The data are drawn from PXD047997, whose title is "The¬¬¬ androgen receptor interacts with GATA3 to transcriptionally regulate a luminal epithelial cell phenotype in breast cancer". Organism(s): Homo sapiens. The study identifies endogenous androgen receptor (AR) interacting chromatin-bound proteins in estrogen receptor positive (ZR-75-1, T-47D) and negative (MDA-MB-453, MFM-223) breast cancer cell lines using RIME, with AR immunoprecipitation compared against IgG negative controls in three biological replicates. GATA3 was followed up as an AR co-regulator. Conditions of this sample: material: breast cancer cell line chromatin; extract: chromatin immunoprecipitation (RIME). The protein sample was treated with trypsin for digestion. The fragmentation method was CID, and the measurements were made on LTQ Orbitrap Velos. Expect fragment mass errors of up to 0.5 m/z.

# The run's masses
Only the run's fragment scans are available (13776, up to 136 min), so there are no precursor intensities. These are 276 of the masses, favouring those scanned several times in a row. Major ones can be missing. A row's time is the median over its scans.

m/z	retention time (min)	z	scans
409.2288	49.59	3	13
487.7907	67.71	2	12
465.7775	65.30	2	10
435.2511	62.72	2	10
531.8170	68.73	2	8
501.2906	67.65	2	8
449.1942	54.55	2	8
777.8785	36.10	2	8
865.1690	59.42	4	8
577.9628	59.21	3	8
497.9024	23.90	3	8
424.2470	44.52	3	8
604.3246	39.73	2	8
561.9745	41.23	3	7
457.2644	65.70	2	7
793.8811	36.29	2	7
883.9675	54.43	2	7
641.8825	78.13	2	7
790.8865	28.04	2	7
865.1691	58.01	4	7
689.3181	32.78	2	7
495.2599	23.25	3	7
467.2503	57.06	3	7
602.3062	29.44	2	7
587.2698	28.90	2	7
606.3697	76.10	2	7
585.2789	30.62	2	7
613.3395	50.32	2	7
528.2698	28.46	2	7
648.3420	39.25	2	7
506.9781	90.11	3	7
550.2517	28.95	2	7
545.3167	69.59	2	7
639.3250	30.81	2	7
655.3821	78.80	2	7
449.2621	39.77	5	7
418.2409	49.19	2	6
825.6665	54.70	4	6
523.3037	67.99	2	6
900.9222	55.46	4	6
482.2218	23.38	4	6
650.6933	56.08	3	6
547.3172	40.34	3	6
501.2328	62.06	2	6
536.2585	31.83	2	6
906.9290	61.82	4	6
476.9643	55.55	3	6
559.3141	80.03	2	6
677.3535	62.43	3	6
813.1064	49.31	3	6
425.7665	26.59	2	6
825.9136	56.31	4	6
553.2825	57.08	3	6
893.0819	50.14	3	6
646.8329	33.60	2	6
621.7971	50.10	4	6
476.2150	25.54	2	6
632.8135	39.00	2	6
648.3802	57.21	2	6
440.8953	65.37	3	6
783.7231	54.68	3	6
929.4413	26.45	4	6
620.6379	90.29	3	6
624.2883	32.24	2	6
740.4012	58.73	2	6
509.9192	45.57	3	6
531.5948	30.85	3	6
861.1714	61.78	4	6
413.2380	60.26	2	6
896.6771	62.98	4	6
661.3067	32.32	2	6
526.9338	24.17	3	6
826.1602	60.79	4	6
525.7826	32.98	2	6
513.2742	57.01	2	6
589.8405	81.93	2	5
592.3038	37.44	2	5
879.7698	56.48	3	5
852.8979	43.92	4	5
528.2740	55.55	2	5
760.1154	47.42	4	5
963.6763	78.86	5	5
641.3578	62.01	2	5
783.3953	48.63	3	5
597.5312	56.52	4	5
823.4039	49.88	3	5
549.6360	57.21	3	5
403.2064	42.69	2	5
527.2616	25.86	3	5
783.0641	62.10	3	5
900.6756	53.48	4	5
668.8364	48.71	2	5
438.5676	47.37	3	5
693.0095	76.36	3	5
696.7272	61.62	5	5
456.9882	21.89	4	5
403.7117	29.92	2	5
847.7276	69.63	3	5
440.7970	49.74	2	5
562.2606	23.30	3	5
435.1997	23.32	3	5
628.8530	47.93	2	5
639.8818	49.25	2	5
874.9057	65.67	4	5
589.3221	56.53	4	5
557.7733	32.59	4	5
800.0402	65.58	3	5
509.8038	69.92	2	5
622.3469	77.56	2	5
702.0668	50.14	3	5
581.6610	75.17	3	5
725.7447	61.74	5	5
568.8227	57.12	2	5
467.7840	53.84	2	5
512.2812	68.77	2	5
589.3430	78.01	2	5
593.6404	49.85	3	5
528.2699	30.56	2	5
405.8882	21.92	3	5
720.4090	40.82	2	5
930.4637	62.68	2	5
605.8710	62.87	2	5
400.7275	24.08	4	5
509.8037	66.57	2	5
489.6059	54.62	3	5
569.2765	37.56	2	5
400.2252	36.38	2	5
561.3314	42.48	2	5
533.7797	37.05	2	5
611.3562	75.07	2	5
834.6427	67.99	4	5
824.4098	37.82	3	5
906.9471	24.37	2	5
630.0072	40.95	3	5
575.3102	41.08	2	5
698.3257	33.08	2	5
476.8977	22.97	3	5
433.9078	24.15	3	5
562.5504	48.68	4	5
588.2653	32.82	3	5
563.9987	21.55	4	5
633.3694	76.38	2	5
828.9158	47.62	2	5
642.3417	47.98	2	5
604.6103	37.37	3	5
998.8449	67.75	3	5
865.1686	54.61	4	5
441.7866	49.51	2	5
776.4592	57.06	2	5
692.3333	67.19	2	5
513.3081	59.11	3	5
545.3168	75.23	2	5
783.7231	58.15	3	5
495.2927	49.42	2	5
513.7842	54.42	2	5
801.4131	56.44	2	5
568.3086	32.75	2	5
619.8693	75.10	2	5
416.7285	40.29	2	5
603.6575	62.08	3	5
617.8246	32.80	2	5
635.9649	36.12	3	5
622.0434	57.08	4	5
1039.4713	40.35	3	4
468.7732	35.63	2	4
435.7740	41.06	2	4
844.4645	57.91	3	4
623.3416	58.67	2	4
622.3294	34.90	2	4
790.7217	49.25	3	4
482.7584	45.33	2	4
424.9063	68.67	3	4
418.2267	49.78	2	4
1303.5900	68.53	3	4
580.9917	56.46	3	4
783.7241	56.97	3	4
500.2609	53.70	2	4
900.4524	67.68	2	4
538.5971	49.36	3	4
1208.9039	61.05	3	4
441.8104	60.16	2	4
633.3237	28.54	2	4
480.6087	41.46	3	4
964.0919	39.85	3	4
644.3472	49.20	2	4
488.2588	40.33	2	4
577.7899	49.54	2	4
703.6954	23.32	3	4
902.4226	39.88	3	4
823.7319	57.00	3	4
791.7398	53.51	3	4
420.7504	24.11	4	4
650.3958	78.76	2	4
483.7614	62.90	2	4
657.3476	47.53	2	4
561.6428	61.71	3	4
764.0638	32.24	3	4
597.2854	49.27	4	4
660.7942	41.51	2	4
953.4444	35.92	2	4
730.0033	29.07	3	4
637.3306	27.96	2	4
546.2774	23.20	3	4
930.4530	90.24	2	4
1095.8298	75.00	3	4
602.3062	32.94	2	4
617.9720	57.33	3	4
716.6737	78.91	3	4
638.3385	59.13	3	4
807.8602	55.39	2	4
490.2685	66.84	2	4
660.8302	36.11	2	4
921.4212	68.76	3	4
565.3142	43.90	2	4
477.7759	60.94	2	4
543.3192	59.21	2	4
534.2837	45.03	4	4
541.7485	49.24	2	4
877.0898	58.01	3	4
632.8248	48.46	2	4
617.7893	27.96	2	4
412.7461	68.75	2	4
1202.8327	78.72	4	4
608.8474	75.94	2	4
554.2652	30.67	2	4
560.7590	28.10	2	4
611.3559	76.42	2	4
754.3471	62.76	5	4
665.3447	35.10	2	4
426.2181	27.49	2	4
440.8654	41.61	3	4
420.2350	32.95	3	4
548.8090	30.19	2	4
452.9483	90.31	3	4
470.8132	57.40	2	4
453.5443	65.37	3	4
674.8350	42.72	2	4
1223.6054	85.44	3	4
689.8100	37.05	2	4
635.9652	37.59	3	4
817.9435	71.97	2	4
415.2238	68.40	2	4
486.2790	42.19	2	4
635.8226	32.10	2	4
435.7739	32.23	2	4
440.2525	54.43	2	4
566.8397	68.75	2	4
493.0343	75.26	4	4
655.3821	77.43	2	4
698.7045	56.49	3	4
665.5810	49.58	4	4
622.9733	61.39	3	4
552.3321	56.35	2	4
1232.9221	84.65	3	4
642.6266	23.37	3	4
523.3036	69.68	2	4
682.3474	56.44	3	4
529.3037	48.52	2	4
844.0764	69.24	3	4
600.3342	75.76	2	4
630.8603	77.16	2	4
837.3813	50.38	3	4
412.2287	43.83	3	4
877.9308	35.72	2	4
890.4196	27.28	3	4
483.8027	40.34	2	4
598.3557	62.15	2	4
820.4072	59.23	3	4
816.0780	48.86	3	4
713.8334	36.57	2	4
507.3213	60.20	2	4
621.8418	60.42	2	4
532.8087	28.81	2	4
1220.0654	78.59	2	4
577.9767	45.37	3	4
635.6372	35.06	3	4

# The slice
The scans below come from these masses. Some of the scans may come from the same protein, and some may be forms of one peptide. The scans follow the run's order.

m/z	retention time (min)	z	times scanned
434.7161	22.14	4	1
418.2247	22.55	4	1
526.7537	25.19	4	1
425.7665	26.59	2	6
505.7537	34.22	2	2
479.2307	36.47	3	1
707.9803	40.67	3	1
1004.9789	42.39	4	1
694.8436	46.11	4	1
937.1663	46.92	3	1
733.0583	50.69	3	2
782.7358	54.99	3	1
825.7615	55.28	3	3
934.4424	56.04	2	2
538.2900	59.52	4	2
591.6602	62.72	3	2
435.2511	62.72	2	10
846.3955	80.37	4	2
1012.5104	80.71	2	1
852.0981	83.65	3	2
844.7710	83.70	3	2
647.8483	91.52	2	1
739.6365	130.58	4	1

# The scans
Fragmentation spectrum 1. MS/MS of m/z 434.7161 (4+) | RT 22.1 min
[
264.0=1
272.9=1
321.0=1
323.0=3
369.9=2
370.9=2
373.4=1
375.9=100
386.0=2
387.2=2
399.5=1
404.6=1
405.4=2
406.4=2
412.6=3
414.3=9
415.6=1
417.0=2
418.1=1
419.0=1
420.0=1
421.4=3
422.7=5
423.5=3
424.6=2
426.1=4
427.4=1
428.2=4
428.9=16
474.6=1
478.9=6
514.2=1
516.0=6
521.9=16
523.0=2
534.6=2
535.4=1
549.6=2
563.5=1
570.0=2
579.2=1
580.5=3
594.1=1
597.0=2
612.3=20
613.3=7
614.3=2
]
Match: HPYVFPDGNANTYIK - highly likely
Peak labels:
b7²⁺ 428.9

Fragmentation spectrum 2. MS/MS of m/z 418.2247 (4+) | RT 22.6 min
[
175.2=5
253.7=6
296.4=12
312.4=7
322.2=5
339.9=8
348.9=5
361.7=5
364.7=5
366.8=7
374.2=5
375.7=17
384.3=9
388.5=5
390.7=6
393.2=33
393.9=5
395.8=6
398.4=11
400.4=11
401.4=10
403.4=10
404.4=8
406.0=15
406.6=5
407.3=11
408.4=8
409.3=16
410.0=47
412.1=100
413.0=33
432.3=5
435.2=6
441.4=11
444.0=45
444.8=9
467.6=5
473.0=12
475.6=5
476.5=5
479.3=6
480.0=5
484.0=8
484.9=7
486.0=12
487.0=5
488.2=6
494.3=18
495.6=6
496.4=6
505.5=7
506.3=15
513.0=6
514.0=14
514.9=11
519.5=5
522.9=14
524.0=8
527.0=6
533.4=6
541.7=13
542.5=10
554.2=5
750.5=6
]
Match: KRVEISAPSNFEHR - almost certain
Peak labels:
y1 175.2
y7³⁺ 296.4
b3 384.3
b7²⁺ 393.2
b8²⁺ or y3 441.4
y7²⁺ 444.0
y8²⁺ 479.3
y9²⁺ 522.9
b10²⁺ 541.7

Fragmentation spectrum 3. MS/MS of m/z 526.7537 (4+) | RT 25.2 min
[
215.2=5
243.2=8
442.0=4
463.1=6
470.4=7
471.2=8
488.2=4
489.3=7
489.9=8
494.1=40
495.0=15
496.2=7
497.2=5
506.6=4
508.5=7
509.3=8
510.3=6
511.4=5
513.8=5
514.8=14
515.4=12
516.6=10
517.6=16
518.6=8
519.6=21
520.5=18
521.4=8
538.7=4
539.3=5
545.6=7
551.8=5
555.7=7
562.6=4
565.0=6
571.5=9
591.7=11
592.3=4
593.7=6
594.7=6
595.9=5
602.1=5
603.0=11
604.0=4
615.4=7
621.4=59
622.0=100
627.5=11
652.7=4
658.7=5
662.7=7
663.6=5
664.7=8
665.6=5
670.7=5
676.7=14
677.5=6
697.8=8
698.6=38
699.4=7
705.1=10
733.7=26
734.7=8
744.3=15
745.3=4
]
Match: LEGGGGPAGGFEDEGEDKKVR - highly likely
Peak labels:
a2 215.2
b2 243.2
b6 471.2
b12²⁺ 515.4
y10²⁺ 603.0
y19³⁺ or b8-H2O 621.4
y20³⁺ 664.7
y11²⁺ 676.7
y12²⁺ 705.1
y13²⁺ 733.7

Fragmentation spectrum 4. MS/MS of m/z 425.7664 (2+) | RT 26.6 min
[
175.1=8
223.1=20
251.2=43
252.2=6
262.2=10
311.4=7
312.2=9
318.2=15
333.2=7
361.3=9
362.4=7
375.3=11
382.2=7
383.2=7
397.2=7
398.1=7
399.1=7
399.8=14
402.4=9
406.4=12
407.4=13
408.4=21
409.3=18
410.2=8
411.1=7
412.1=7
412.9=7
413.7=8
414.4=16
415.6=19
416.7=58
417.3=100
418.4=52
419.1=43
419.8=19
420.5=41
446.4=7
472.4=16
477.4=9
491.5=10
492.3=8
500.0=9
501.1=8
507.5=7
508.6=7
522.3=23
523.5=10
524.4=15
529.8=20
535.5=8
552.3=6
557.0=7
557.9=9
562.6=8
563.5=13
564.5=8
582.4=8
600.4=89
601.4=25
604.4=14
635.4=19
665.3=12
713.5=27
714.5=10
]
Match: no reliable match

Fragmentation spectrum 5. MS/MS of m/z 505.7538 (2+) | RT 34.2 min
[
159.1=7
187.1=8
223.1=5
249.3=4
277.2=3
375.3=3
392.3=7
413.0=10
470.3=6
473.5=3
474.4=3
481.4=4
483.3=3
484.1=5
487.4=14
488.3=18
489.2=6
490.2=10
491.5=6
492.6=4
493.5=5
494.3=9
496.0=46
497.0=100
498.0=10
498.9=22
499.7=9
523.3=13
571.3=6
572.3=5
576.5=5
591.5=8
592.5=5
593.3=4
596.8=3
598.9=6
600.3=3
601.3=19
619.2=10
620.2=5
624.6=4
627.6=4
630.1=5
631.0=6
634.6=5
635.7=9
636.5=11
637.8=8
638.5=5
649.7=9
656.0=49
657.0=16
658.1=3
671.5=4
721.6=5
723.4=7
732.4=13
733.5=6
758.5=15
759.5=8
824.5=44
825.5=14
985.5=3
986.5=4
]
Match: SVTSLMMNK - almost certain
Peak labels:
a2 159.1
b2 187.1
y3 392.3
y7²⁺ 413.0
b5-H2O 470.3
b5 488.3
b5 iso1 489.2
p-H2O²⁺ 497.0
y4 523.3
b6-H2O 601.3
y5 636.5
y6 723.4
b7-H2O 732.4
b7-H2O iso1 733.5
y7 824.5
y7 iso1 825.5

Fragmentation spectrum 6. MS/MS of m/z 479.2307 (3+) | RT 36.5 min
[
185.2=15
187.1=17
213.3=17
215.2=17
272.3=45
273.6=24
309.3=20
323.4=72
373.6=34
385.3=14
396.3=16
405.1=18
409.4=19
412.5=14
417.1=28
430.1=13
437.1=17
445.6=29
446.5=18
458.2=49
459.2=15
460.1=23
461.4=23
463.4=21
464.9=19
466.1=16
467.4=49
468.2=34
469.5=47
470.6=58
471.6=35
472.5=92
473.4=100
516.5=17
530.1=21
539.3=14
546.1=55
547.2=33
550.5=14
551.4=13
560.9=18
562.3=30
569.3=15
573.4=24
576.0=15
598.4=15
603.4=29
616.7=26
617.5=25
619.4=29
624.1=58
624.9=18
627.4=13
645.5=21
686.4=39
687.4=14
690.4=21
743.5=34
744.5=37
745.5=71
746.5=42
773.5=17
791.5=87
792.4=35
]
Match: DDGSNRTSLIDSR - more likely than not
Peak labels:
b6²⁺ 323.4
b7²⁺ 373.6
y7²⁺ 396.3
p-H2O³⁺ 473.4
y5 or y11²⁺ 603.4
y6 690.4
y7 791.5
y7 iso1 792.4

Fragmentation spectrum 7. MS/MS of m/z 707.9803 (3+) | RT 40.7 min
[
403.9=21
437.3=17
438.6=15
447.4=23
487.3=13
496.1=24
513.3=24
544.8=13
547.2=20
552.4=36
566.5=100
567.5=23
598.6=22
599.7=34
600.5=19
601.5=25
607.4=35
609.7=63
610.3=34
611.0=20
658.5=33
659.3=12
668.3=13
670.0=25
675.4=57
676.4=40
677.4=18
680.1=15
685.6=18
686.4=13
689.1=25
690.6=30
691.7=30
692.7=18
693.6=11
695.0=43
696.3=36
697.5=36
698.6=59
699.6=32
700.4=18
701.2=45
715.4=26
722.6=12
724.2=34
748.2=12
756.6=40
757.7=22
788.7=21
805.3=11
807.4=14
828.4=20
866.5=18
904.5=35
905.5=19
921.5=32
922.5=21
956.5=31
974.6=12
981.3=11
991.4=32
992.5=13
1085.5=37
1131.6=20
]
Match: SRDAT(ph)PPVSPINMEDQER - more likely than not; S(ph)RDATPPVSPINMEDQER - less likely
Localization is not certain.
Peak labels (first sequence):
b9-H3PO4²⁺ 447.4
b10-H3PO4²⁺ or b9²⁺ 496.1
b5-H3PO4 513.3
b10²⁺ 544.8
y4 547.2
b11-H3PO4²⁺ 552.4
y9²⁺ 566.5
y10²⁺ or b12-H3PO4²⁺ 609.7
b12²⁺ 658.5
p-H3PO4³⁺ 675.4
b13²⁺ 724.2
y13²⁺ 756.6
b14²⁺ 788.7
b7 805.3
y6 807.4
b8 904.5
b8 iso1 905.5
y7 921.5
y7 iso1 922.5
b17²⁺ 974.6
b9 991.4
b9 iso1 992.5
y9 1131.6

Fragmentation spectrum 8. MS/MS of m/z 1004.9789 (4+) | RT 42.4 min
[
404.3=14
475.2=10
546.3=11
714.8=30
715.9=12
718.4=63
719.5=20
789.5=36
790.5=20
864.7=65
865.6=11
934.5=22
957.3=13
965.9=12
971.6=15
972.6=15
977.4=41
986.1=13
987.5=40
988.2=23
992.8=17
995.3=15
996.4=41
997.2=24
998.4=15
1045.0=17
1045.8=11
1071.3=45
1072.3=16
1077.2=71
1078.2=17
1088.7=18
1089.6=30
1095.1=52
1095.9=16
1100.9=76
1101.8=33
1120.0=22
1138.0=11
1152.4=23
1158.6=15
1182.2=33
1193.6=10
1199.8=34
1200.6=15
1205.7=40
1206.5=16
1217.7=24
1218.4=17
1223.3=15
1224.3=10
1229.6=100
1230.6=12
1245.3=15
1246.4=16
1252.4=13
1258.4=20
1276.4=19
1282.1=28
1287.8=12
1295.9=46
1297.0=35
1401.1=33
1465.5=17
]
Match: FREIQQELSSGRNEGQLN(deam)GETNTPIEGNQAGDAAASAR - less likely; FREIQQELSSGRN(deam)EGQLNGETNTPIEGNQAGDAAASAR - less likely; FREIQQELSSGRNEGQLNGETN(deam)TPIEGNQAGDAAASAR - less likely; FREIQQELSSGRNEGQLNGETNTPIEGN(deam)QAGDAAASAR - less likely
Localization is not certain.
Peak labels (first sequence):
y4 404.3
y5 475.2
y6 or b4 546.3
y15²⁺ 714.8
y8 718.4
y8 iso1 719.5
y9 789.5
y9 iso1 790.5
y20²⁺ 965.9
b26³⁺ 977.4
b17²⁺ 987.5
b27³⁺ 996.4
b29³⁺ 1077.2
y12 1088.7
b30³⁺ 1100.9
b20²⁺ 1138.0
y13 1217.7
b22²⁺ 1245.3
b36³⁺ 1258.4
b23²⁺ 1295.9
b25²⁺ 1401.1
b26²⁺ 1465.5

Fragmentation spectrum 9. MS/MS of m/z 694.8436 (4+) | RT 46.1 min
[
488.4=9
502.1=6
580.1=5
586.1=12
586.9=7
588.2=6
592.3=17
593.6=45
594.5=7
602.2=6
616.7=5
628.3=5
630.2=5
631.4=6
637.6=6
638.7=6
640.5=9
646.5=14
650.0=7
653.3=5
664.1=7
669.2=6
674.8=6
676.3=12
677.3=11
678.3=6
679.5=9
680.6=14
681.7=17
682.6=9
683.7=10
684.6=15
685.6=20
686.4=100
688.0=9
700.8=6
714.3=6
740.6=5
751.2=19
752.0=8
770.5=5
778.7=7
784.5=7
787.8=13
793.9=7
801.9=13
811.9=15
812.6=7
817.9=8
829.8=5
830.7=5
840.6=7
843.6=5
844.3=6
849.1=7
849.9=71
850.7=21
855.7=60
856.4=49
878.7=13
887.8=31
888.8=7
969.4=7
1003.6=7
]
Match: VINAAHSFYN(deam)GTTTLPISDEDRTPR - highly likely
Peak labels:
y8²⁺ 488.4
y16³⁺ 592.3
y10²⁺ 593.6
y17³⁺ 646.5
b7-NH3 676.3
y13²⁺ 751.2
y23³⁺ 855.7
y16²⁺ 887.8
b9 1003.6

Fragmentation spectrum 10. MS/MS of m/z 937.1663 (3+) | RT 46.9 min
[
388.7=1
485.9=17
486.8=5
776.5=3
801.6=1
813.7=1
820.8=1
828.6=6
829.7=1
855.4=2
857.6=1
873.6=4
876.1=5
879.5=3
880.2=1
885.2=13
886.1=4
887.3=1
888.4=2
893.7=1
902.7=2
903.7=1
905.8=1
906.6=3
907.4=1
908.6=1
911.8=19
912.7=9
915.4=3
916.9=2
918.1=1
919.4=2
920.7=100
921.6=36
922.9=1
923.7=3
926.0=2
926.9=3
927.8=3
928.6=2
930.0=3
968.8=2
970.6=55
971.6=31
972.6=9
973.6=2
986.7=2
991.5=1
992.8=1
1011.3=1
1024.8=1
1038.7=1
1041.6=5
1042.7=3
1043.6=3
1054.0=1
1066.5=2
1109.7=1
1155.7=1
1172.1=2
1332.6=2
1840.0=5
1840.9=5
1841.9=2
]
Match: AVAGADKSGGSAGGLAEGAGALAPPPPPPQIK - highly likely
Peak labels:
y9²⁺ 485.9
y7 776.5
b21²⁺ 828.6
y8 873.6
b22-H2O²⁺ 876.1
b22²⁺ 885.2
b23-H2O²⁺ 911.8
b23²⁺ 920.7
y9 970.6
y9 iso1 971.6
y10 1041.6
y10 iso1 1042.7
b23 1840.0
b23 iso1 1840.9

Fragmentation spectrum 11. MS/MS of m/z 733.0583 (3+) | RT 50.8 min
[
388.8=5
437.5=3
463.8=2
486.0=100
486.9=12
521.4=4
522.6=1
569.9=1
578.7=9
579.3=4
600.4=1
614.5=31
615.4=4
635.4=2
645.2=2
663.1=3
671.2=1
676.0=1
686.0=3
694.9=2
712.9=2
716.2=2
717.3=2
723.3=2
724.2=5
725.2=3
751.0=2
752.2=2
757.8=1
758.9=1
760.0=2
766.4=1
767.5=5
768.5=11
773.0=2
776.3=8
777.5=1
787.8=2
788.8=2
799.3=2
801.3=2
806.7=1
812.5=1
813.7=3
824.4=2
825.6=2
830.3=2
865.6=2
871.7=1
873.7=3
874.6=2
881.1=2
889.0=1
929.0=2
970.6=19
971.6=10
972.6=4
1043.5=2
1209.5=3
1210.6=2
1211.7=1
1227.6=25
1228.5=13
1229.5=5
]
Against scan 10, this peptide measures about 612.32 Da lighter. Recurring here: scan 10's y8, y9 and y9²⁺. Moved by the same mass, divided by the ion's charge: that scan's b22²⁺ to 578.7 (b15²⁺ here), b23 to 1227.6 (b16 here), b23²⁺ to 614.5 (b16²⁺ here).
Match: SGGSAGGLAEGAGALAPPPPPPQIK - highly likely
Peak labels:
y7²⁺ 388.8
y8²⁺ 437.5
y9²⁺ 486.0
y10²⁺ 521.4
b15²⁺ 578.7
b16²⁺ 614.5
b17²⁺ 663.1
b19²⁺ 760.0
y8 873.7
y8 iso1 874.6
y9 970.6
y9 iso1 971.6
b16-H2O 1209.5
b16-H2O iso1 1210.6
b16 1227.6
b16 iso1 1228.5

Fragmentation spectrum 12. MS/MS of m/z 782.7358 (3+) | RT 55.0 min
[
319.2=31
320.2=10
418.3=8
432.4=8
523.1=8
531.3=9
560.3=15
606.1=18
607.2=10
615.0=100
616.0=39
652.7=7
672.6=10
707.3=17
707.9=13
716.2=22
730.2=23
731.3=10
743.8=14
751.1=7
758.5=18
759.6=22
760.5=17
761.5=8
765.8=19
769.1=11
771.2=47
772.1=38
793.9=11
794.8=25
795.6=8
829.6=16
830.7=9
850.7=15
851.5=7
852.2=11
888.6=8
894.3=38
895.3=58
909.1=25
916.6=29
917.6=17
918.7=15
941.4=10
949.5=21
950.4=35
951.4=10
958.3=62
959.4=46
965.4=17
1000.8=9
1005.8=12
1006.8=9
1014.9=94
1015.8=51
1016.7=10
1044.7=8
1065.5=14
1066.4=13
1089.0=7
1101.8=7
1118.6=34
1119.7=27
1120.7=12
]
Match: NGFIQSLKDDPSQSANLLAEAK - almost certain
Peak labels:
b3 319.2
y4 418.3
b4 432.4
y5 531.3
b5 560.3
y12²⁺ 615.0
y13²⁺ 672.6
b13²⁺ 716.2
y14²⁺ 730.2
y7 758.5
b14²⁺ 759.6
y15²⁺ 793.9
b15²⁺ 794.8
y8 829.6
y8 iso1 830.7
y16²⁺ 850.7
b16²⁺ 852.2
b8 888.6
y17²⁺ 894.3
y9 916.6
y9 iso1 917.6
y18²⁺ 958.3
b18²⁺ 965.4
b19²⁺ 1000.8
y19²⁺ 1014.9
y10 1044.7
b20²⁺ 1065.5
b10-NH3 1101.8
b10 1118.6
b10 iso1 1119.7

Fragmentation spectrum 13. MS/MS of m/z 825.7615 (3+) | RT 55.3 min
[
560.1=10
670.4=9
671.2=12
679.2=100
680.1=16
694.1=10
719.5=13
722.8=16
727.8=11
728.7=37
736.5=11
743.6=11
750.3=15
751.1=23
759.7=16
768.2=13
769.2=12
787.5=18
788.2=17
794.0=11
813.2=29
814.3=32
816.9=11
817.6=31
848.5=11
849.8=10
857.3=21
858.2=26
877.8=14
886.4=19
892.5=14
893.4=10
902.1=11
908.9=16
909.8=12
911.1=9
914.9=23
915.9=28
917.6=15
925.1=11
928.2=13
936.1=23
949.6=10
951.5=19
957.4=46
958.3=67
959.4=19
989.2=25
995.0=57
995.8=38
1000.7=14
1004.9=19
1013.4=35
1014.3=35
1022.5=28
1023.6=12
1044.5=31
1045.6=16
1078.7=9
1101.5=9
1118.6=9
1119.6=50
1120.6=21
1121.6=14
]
Match: N(deam)GFIQSLKDDPSQSANLLAEAKK - highly likely; NGFIQ(deam)SLKDDPSQSANLLAEAKK - less likely
Localization is not certain.
Peak labels (first sequence):
y13²⁺ 679.2
y14²⁺ 736.5
b14²⁺ 759.7
y15²⁺ 794.0
y8 886.4
b17²⁺ 908.9
y9 957.4
y18²⁺ 958.3
y10 1044.5
y10 iso1 1045.6
y20²⁺ 1078.7
b10 1119.6
b10 iso1 1120.6

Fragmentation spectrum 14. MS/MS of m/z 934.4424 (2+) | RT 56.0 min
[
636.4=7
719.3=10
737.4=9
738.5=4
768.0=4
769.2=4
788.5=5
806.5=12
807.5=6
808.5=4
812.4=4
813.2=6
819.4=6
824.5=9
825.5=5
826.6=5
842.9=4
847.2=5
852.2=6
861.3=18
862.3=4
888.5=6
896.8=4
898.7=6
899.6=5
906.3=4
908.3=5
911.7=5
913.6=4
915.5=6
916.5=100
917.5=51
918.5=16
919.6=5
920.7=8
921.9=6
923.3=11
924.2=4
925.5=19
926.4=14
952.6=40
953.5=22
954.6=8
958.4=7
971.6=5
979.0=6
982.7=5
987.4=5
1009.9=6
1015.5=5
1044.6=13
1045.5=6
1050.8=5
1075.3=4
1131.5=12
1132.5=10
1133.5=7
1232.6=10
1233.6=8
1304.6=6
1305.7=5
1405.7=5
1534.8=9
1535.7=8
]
Match: IMYDLTSKPPGTTEWE - almost certain
Peak labels:
b5 636.4
b6-H2O 719.3
b6 737.4
b6 iso1 738.5
b7-H2O 806.5
y14²⁺ 812.4
y7 819.4
b7 824.5
b7 iso1 825.5
b15²⁺ 861.3
y8 916.5
y8 iso1 917.5
p-H2O²⁺ 925.5
b8 952.6
b8 iso1 953.5
y9 1044.6
y9 iso1 1045.5
y10 1131.5
y10 iso1 1132.5
y11 1232.6
y11 iso1 1233.6
b12 1304.6
b12 iso1 1305.7
b13 1405.7
b14 1534.8
b14 iso1 1535.7

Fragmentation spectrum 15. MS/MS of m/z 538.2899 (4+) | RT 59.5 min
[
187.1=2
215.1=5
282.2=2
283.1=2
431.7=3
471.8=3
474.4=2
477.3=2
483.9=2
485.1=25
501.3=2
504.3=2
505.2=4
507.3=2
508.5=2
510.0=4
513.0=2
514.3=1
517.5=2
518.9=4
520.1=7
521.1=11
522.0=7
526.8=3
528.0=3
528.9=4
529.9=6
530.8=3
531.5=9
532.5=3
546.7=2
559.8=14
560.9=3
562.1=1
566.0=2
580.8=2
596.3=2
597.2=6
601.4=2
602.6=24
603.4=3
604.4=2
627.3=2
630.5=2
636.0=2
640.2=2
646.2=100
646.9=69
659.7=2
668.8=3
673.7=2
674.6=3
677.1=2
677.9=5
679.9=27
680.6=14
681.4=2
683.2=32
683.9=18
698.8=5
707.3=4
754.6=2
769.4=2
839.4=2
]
Match: LTMQNLNDRLASYLDKVR - about even
Peak labels:
b2 215.1
y4 517.5
y14³⁺ 559.8
y15³⁺ or y10-NH3²⁺ 602.6
y16³⁺ 646.2

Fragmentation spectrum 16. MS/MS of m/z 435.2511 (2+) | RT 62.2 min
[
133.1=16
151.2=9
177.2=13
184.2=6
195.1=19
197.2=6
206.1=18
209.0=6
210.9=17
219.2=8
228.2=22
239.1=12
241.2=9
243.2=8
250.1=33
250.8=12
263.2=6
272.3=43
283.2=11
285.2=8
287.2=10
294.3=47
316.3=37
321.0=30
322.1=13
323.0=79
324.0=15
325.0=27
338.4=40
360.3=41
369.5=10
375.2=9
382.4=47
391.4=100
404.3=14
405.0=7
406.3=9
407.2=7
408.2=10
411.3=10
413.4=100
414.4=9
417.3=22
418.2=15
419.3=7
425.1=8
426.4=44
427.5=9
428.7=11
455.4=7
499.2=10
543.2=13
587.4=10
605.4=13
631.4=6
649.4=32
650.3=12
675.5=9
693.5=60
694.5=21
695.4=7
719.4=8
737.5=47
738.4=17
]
Match: SPSGLRPR - highly likely
Peak labels:
y2 or b3 272.3
y3-NH3 411.3
p-H2O²⁺ 426.4

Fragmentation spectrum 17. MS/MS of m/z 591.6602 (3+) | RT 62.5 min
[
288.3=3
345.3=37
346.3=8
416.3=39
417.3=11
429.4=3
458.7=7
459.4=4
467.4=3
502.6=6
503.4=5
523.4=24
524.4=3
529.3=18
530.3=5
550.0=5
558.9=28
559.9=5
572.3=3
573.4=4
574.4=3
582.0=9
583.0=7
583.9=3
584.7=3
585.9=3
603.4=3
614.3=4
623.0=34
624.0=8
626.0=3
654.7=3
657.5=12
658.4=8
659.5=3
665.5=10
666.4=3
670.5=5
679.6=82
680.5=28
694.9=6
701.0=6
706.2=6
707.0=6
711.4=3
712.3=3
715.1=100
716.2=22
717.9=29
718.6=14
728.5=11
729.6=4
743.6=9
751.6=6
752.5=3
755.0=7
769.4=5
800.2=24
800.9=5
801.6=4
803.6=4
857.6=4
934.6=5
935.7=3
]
Match: SSRLPDIFEAQIAGLR - almost certain
Peak labels:
y2 288.3
y3 345.3
y4 416.3
y4 iso1 417.3
y8²⁺ 429.4
b5-H2O or b9²⁺ 523.4
y5 529.3
y5 iso1 530.3
b10²⁺ 558.9
b11²⁺ 623.0
y6 657.5
y12²⁺ 665.5
b12²⁺ 679.6
b13²⁺ 715.1
y7 728.5
y7 iso1 729.6
b14²⁺ 743.6
b7 769.4
y14²⁺ or b15²⁺ 800.2
y8 857.6

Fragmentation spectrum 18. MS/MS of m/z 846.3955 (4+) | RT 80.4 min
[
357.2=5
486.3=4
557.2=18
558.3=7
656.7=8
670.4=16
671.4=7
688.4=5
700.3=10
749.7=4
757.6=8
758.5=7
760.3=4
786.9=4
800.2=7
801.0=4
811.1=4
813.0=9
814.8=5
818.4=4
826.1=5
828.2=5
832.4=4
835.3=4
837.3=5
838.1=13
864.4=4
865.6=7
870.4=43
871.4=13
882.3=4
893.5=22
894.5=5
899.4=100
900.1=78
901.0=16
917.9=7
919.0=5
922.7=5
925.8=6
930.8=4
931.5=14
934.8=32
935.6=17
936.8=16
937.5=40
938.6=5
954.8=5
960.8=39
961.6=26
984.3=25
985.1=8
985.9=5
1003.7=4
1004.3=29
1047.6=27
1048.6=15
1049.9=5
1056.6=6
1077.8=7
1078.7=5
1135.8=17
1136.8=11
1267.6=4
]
Match: ENMEAISPLKNGMVEDWDSFQ(deam)AILDHTYK - about even; ENMEAISPLKN(deam)GMVEDWDSFQAILDHTYK - less likely
Localization is not certain.
Peak labels (first sequence):
b3-H2O 357.2
b5-H2O or b10²⁺ 557.2
y16³⁺ 656.7
b6-H2O 670.4
b6-H2O iso1 671.4
b6 688.4
y13²⁺ 813.0
y21³⁺ 838.1
y14²⁺ or y22³⁺ 870.4
y23³⁺ 899.4
y15²⁺ 934.8
y25³⁺ or y8 960.8
y16²⁺ 984.3
y17²⁺ 1049.9
y19²⁺ 1135.8
b12-NH3 1267.6

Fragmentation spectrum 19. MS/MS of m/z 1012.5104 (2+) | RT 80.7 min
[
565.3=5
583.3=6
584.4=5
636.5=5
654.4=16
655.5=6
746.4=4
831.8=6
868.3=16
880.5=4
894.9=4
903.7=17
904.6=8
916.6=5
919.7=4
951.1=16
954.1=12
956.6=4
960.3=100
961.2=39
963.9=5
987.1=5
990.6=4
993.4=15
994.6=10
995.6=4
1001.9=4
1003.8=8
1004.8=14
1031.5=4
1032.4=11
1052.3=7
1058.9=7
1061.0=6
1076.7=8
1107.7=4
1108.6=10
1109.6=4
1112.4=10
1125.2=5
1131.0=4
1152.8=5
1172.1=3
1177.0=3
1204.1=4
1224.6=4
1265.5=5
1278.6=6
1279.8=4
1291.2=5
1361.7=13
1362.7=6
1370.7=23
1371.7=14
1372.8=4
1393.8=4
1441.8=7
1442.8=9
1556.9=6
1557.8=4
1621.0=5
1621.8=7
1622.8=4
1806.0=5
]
Match: GLSPLDAPELDGLDQVGQIS - almost certain
Peak labels:
b6-H2O 565.3
b6 583.3
b7-H2O 636.5
b7 654.4
b7 iso1 655.5
y7 746.4
b9 880.5
y9 916.6
b10 993.4
y10 1031.5
b11 1108.6
b11 iso1 1109.6
b13 1278.6
b13 iso1 1279.8
y13 1370.7
y13 iso1 1371.7
b14 1393.8
y14 1441.8
y15 1556.9
y15 iso1 1557.8
b16 1621.0
b18 1806.0

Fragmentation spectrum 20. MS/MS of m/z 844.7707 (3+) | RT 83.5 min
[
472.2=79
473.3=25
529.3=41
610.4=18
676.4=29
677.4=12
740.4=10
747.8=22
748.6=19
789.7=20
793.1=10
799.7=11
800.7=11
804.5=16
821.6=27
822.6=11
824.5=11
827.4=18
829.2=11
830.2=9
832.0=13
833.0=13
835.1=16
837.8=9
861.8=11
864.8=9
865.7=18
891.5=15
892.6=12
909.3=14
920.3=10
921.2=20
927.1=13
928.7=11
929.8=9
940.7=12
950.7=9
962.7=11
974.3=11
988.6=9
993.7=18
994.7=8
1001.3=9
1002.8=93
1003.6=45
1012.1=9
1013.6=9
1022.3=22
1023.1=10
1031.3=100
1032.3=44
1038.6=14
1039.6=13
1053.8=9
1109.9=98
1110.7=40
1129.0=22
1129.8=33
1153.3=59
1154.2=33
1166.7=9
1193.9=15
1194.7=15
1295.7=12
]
Match: NLSPVVSNELLEQAFSQFGPVEK - almost certain
Peak labels:
y4 472.2
y4 iso1 473.3
y5 529.3
b6 610.4
y6 676.4
y6 iso1 677.4
y13²⁺ 740.4
y7 804.5
b15²⁺ 821.6
y15²⁺ 861.8
y8 891.5
b18-H2O²⁺ 993.7
b18²⁺ 1002.8
b19²⁺ 1031.3
y9 1038.6
y20²⁺ 1109.9
y21²⁺ 1153.3
b11 1166.7
b22²⁺ 1193.9
b12 1295.7

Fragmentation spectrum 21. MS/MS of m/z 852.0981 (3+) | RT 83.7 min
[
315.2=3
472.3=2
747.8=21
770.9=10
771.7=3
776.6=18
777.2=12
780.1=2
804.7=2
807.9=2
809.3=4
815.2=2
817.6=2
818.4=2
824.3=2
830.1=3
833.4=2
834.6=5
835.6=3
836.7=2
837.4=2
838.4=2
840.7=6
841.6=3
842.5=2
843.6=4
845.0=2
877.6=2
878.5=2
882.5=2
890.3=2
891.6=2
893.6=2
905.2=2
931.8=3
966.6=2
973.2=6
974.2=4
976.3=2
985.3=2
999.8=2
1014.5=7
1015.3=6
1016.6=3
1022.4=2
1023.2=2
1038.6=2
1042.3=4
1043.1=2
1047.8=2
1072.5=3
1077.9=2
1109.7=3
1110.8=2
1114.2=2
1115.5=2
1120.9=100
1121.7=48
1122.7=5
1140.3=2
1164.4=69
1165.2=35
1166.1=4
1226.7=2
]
Match: not identified

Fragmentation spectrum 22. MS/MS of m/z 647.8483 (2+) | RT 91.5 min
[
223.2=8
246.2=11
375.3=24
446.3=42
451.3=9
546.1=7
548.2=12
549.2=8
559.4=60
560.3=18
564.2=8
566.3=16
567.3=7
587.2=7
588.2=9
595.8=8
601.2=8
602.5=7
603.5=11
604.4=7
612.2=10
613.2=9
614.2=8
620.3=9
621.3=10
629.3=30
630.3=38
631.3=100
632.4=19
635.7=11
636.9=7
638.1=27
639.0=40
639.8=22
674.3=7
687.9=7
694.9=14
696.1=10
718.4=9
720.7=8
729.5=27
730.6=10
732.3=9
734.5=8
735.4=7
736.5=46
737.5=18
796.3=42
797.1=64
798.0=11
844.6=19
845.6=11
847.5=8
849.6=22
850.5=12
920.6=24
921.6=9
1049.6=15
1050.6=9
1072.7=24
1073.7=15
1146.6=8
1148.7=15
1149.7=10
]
Match: unassigned

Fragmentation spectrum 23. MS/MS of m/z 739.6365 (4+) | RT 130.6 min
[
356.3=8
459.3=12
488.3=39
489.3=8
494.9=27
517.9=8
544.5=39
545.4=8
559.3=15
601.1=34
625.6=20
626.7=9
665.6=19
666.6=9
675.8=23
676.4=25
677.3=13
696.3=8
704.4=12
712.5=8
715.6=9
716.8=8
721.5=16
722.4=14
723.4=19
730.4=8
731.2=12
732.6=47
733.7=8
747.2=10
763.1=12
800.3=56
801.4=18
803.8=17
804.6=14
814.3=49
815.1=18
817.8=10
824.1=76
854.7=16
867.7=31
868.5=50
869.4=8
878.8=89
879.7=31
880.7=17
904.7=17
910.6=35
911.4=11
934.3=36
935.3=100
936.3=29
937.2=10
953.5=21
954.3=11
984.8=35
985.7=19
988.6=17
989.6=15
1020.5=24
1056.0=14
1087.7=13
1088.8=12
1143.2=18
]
Match: VGAGAPVYMAAVLEYLTAEILELAGNAAR with a sodium ion in place of a proton (+21.982 Da); the site is not settled - highly likely
Peak labels:
b5 356.3
y5 488.3
y5 iso1 489.3
y6 559.3
y12²⁺ 625.6
b14²⁺ 665.6
b8 715.6
y14²⁺ 732.6
b15²⁺ 747.2
b16²⁺ 803.8
y15²⁺ 814.3
y16²⁺ 878.8
y17²⁺ 935.3
y18²⁺ 984.8
b11 988.6
y19²⁺ 1020.5
y20²⁺ 1056.0
b12 1087.7

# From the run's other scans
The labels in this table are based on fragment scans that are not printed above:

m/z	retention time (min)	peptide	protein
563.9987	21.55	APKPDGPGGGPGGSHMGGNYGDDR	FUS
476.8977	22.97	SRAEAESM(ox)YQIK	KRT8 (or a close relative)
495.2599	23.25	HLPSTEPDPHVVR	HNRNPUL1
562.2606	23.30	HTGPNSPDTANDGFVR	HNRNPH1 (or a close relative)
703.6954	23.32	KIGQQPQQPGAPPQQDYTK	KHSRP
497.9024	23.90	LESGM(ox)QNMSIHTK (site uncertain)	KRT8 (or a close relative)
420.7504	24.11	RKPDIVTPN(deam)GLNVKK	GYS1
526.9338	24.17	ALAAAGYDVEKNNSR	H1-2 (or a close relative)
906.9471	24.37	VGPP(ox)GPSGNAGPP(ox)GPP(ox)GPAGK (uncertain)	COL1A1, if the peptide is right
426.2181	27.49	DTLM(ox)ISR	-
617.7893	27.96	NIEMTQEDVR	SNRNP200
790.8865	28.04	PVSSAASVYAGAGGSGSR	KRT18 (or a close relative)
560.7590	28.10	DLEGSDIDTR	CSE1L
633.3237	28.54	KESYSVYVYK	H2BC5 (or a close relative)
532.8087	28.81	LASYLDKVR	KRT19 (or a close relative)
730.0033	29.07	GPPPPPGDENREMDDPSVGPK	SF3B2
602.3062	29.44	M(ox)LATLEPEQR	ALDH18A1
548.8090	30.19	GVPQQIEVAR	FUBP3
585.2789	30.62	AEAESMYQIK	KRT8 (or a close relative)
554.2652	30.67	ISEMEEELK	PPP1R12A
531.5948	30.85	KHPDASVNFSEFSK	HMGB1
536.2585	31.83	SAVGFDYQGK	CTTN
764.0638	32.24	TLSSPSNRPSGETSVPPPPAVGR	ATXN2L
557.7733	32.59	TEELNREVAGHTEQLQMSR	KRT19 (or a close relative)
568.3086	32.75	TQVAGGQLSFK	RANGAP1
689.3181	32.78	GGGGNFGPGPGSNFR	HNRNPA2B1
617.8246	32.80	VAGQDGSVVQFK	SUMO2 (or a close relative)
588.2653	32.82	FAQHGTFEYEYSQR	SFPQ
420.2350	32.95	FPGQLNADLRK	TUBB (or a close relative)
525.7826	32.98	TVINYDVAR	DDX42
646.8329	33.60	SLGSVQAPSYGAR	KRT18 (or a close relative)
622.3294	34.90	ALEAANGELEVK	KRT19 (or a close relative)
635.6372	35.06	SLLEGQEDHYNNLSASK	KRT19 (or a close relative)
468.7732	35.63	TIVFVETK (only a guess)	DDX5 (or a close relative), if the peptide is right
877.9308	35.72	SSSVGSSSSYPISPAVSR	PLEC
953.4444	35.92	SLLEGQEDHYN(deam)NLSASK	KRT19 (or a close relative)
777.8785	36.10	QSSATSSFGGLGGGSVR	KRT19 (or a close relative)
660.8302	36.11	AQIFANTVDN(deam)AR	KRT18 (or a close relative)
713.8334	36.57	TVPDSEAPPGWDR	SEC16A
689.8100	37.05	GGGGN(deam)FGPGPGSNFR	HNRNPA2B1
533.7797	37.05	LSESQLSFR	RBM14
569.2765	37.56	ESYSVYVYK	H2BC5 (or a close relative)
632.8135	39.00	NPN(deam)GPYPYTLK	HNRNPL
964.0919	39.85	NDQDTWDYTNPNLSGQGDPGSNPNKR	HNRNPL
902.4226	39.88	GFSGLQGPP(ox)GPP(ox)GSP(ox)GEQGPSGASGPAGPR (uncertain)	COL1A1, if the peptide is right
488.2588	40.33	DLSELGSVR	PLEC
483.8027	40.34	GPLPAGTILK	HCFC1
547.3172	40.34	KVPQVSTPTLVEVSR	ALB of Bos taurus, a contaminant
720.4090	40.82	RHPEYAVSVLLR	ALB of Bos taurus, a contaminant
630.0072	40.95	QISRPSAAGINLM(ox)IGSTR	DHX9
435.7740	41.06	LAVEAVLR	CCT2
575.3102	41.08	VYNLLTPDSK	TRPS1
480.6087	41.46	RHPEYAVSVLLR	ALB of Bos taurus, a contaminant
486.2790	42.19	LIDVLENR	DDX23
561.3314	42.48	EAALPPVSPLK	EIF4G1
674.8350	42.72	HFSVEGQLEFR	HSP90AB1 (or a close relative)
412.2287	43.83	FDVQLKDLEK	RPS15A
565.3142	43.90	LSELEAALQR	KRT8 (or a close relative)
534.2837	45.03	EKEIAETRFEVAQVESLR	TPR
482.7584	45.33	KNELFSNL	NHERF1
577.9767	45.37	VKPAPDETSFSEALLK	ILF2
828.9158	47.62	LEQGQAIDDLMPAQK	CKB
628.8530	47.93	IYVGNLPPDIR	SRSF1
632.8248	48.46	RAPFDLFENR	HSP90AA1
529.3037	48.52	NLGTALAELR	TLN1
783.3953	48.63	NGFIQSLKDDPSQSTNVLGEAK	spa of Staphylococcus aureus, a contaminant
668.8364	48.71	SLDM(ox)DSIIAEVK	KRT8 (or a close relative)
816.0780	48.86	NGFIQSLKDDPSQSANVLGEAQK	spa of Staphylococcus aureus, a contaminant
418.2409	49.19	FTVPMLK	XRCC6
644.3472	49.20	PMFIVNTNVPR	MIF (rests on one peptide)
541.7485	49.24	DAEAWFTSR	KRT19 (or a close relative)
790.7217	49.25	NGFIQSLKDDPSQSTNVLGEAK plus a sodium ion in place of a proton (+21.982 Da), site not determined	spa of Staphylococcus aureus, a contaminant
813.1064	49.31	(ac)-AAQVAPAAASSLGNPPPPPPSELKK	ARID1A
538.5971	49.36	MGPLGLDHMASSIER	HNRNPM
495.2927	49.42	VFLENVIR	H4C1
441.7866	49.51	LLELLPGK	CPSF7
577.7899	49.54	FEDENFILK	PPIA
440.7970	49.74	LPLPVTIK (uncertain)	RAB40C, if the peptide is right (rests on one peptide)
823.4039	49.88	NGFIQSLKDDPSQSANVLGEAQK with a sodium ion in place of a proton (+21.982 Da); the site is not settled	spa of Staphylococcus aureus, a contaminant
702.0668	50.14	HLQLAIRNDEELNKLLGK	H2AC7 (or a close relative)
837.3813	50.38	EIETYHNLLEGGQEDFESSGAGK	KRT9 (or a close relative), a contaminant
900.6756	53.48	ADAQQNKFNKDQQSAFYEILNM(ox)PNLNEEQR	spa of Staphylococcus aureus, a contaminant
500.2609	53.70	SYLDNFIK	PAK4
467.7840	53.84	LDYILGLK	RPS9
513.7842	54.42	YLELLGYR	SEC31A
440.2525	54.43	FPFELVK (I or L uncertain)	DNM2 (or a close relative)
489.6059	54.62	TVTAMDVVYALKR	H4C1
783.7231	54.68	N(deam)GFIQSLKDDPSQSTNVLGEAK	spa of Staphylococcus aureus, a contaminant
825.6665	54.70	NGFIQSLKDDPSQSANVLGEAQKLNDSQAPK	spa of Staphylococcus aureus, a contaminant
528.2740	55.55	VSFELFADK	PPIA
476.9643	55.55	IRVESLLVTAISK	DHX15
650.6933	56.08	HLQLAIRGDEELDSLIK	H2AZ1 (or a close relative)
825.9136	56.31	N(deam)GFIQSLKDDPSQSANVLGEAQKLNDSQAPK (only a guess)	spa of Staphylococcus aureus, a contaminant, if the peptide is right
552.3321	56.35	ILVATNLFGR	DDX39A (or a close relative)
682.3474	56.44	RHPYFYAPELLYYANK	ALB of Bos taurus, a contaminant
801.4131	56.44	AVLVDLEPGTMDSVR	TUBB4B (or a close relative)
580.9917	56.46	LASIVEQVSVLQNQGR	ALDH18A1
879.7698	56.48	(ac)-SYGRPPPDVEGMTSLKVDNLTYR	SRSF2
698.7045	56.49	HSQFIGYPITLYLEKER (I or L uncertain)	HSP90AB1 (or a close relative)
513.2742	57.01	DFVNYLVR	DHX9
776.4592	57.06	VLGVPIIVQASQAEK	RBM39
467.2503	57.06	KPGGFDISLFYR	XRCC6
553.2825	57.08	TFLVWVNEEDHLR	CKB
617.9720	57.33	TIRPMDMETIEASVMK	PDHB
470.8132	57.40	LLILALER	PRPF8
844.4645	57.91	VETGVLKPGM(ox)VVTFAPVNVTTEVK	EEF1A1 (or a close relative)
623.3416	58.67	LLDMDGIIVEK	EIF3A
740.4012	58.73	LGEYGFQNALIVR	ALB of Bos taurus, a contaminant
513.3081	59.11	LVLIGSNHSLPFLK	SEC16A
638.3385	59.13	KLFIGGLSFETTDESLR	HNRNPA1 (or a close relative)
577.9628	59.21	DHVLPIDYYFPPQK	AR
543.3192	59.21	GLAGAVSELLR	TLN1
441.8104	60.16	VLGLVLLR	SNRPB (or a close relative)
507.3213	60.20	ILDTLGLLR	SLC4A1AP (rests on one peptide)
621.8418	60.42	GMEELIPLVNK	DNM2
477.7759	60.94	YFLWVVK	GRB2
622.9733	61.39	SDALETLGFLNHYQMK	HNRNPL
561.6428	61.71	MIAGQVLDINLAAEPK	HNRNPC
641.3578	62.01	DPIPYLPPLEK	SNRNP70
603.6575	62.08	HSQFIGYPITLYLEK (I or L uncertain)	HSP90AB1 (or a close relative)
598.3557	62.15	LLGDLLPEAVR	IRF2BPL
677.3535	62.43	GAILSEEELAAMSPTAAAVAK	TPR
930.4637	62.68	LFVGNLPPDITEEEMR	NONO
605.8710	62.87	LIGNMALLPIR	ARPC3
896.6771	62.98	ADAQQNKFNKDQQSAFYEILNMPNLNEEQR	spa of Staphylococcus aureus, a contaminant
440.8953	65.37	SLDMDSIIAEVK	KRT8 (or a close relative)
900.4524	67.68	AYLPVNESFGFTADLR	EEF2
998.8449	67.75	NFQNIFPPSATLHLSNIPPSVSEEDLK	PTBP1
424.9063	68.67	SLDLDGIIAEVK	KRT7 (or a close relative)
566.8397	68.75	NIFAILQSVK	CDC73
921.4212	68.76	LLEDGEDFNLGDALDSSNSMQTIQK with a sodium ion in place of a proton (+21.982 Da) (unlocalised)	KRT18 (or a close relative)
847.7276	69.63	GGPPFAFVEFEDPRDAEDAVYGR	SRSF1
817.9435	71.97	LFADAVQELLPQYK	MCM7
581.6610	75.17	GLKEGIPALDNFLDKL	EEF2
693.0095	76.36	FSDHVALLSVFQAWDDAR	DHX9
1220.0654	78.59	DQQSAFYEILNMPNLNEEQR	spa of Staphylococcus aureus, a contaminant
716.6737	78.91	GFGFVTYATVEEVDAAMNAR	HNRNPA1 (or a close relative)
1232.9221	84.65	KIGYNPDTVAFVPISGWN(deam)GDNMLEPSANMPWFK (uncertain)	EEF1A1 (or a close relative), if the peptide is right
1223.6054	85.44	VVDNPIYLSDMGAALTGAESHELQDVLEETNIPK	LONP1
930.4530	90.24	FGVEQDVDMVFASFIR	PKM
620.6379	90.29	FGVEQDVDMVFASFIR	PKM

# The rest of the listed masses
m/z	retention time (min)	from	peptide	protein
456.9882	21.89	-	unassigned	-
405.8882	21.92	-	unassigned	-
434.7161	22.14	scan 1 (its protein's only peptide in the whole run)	HPYVFPDGNANTYIK	GALNT14 (rests on one peptide)
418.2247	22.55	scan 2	KRVEISAPSNFEHR	PAK4
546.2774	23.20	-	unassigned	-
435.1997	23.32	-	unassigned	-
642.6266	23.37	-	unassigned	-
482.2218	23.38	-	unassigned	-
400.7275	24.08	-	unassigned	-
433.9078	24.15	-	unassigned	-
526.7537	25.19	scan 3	LEGGGGPAGGFEDEGEDKKVR	ERF
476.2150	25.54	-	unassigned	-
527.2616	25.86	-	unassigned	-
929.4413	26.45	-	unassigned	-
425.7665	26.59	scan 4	unassigned	-
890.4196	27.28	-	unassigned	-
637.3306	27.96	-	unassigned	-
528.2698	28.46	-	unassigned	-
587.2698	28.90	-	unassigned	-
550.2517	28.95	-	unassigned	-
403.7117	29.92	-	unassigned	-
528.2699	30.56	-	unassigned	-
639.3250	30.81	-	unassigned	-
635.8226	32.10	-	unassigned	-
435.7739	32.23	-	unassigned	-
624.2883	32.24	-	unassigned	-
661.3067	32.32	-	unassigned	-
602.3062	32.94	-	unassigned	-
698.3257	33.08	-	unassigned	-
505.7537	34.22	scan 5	SVTSLMMNK	TFAP2B
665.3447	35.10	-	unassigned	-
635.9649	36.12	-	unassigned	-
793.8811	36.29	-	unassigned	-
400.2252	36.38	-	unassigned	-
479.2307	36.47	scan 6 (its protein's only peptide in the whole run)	DDGSNRTSLIDSR (uncertain)	LEFTY1 (or a close relative), if the peptide is right (rests on one peptide)
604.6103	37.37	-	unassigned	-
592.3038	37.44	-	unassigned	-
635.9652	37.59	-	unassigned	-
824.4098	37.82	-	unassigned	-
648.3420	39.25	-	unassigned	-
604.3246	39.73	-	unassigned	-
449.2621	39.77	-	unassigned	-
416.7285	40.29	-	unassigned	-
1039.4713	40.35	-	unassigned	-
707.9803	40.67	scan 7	SRDAT(ph)PPVSPINMEDQER (site uncertain)	JUNB
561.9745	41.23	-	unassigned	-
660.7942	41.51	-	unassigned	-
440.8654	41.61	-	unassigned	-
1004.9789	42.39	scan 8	FREIQQELSSGRNEGQLN(deam)GETNTPIEGNQAGDAAASAR (only a guess)	SON, if the peptide is right
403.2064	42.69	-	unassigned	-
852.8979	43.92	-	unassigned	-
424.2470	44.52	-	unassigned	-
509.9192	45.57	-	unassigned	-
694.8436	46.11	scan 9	VINAAHSFYN(deam)GTTTLPISDEDRTPR	GMPS
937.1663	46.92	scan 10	AVAGADKSGGSAGGLAEGAGALAPPPPPPQIK	ERF
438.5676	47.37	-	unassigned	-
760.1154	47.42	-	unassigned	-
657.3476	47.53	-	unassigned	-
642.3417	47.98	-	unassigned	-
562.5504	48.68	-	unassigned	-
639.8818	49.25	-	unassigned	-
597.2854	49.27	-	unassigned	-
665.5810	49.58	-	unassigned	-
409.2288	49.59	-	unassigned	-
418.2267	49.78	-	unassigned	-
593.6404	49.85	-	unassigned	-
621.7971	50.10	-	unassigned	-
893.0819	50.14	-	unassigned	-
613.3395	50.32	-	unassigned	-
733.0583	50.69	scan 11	SGGSAGGLAEGAGALAPPPPPPQIK	ERF
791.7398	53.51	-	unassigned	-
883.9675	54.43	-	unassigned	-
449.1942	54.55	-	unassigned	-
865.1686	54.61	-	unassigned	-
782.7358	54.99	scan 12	NGFIQSLKDDPSQSANLLAEAK	spa of Staphylococcus aureus, a contaminant
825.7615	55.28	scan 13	N(deam)GFIQSLKDDPSQSANLLAEAKK (site uncertain)	spa of Staphylococcus aureus, a contaminant
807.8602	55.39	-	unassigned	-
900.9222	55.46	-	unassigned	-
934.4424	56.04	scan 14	IMYDLTSKPPGTTEWE	GMPS
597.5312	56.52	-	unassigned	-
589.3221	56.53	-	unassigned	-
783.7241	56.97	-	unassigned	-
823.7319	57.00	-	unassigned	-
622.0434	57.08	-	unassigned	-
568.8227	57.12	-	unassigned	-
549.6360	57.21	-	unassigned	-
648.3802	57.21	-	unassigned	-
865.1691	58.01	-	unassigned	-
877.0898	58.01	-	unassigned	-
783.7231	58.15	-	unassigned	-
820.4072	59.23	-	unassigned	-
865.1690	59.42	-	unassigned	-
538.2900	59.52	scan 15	LTMQNLNDRLASYLDKVR (uncertain)	-
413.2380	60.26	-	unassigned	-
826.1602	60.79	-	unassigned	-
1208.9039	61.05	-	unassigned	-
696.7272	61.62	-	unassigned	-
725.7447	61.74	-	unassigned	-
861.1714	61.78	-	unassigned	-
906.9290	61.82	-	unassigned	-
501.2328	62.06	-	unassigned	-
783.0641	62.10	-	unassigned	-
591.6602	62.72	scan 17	SSRLPDIFEAQIAGLR	KRT7 (or a close relative)
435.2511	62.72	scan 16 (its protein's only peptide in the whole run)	SPSGLRPR	TSC2 (rests on one peptide)
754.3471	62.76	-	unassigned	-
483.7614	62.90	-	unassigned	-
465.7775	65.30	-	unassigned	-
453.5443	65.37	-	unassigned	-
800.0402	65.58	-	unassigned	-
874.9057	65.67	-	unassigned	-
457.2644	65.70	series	likely an ethoxylated polymer, in a series with steps of C2H4O	-
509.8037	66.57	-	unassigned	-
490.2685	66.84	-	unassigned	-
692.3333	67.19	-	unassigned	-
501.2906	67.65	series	likely an ethoxylated polymer, in a series with steps of C2H4O	-
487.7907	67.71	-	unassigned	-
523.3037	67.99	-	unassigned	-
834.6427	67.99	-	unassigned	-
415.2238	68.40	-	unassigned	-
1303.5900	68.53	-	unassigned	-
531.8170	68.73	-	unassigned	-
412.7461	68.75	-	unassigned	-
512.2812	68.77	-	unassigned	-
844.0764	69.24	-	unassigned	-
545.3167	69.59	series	likely an ethoxylated polymer, in a series with steps of C2H4O	-
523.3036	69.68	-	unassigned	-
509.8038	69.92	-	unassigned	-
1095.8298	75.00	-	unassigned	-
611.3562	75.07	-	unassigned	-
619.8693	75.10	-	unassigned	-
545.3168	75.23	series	likely an ethoxylated polymer, in a series with steps of C2H4O	-
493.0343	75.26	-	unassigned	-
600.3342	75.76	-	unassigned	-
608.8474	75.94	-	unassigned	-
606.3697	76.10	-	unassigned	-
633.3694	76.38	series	likely an ethoxylated polymer, in a series with steps of C2H4O	-
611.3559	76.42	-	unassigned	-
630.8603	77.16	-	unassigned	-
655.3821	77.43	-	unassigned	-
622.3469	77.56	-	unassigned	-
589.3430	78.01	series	likely an ethoxylated polymer, in a series with steps of C2H4O	-
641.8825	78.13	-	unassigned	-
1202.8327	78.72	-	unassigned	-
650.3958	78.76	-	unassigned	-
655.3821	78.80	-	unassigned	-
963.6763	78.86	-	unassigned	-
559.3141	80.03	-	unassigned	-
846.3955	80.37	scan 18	ENMEAISPLKNGMVEDWDSFQ(deam)AILDHTYK (uncertain)	ACTL6A, if the peptide is right
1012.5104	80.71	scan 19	GLSPLDAPELDGLDQVGQIS	PPFIBP2
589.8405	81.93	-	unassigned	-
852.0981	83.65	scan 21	unassigned	-
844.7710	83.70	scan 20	NLSPVVSNELLEQAFSQFGPVEK	PSPC1
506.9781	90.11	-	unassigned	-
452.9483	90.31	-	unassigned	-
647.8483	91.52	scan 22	unassigned	-
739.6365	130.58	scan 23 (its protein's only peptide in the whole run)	VGAGAPVYMAAVLEYLTAEILELAGNAAR with a sodium ion in place of a proton (+21.982 Da); the site is not settled	H2AC18 (or a close relative) (rests on one peptide)

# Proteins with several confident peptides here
- Scans 3, 10 and 11: 3 peptides of ETS domain-containing transcription factor ERF (ERF, P50548). These scans cover residues 395-426 and 494-514 of its 548 residues.
- Scans 9 and 14: 2 peptides of GMP synthase [glutamine-hydrolyzing] (GMPS, P49915). These scans cover residues 296-320 and 678-693 of its 693 residues.
- Scans 12 and 13: 2 peptides of Immunoglobulin G-binding protein A (spa, P38507, Staphylococcus aureus), a common contaminant. These scans cover residues 181-203 of its 508 residues.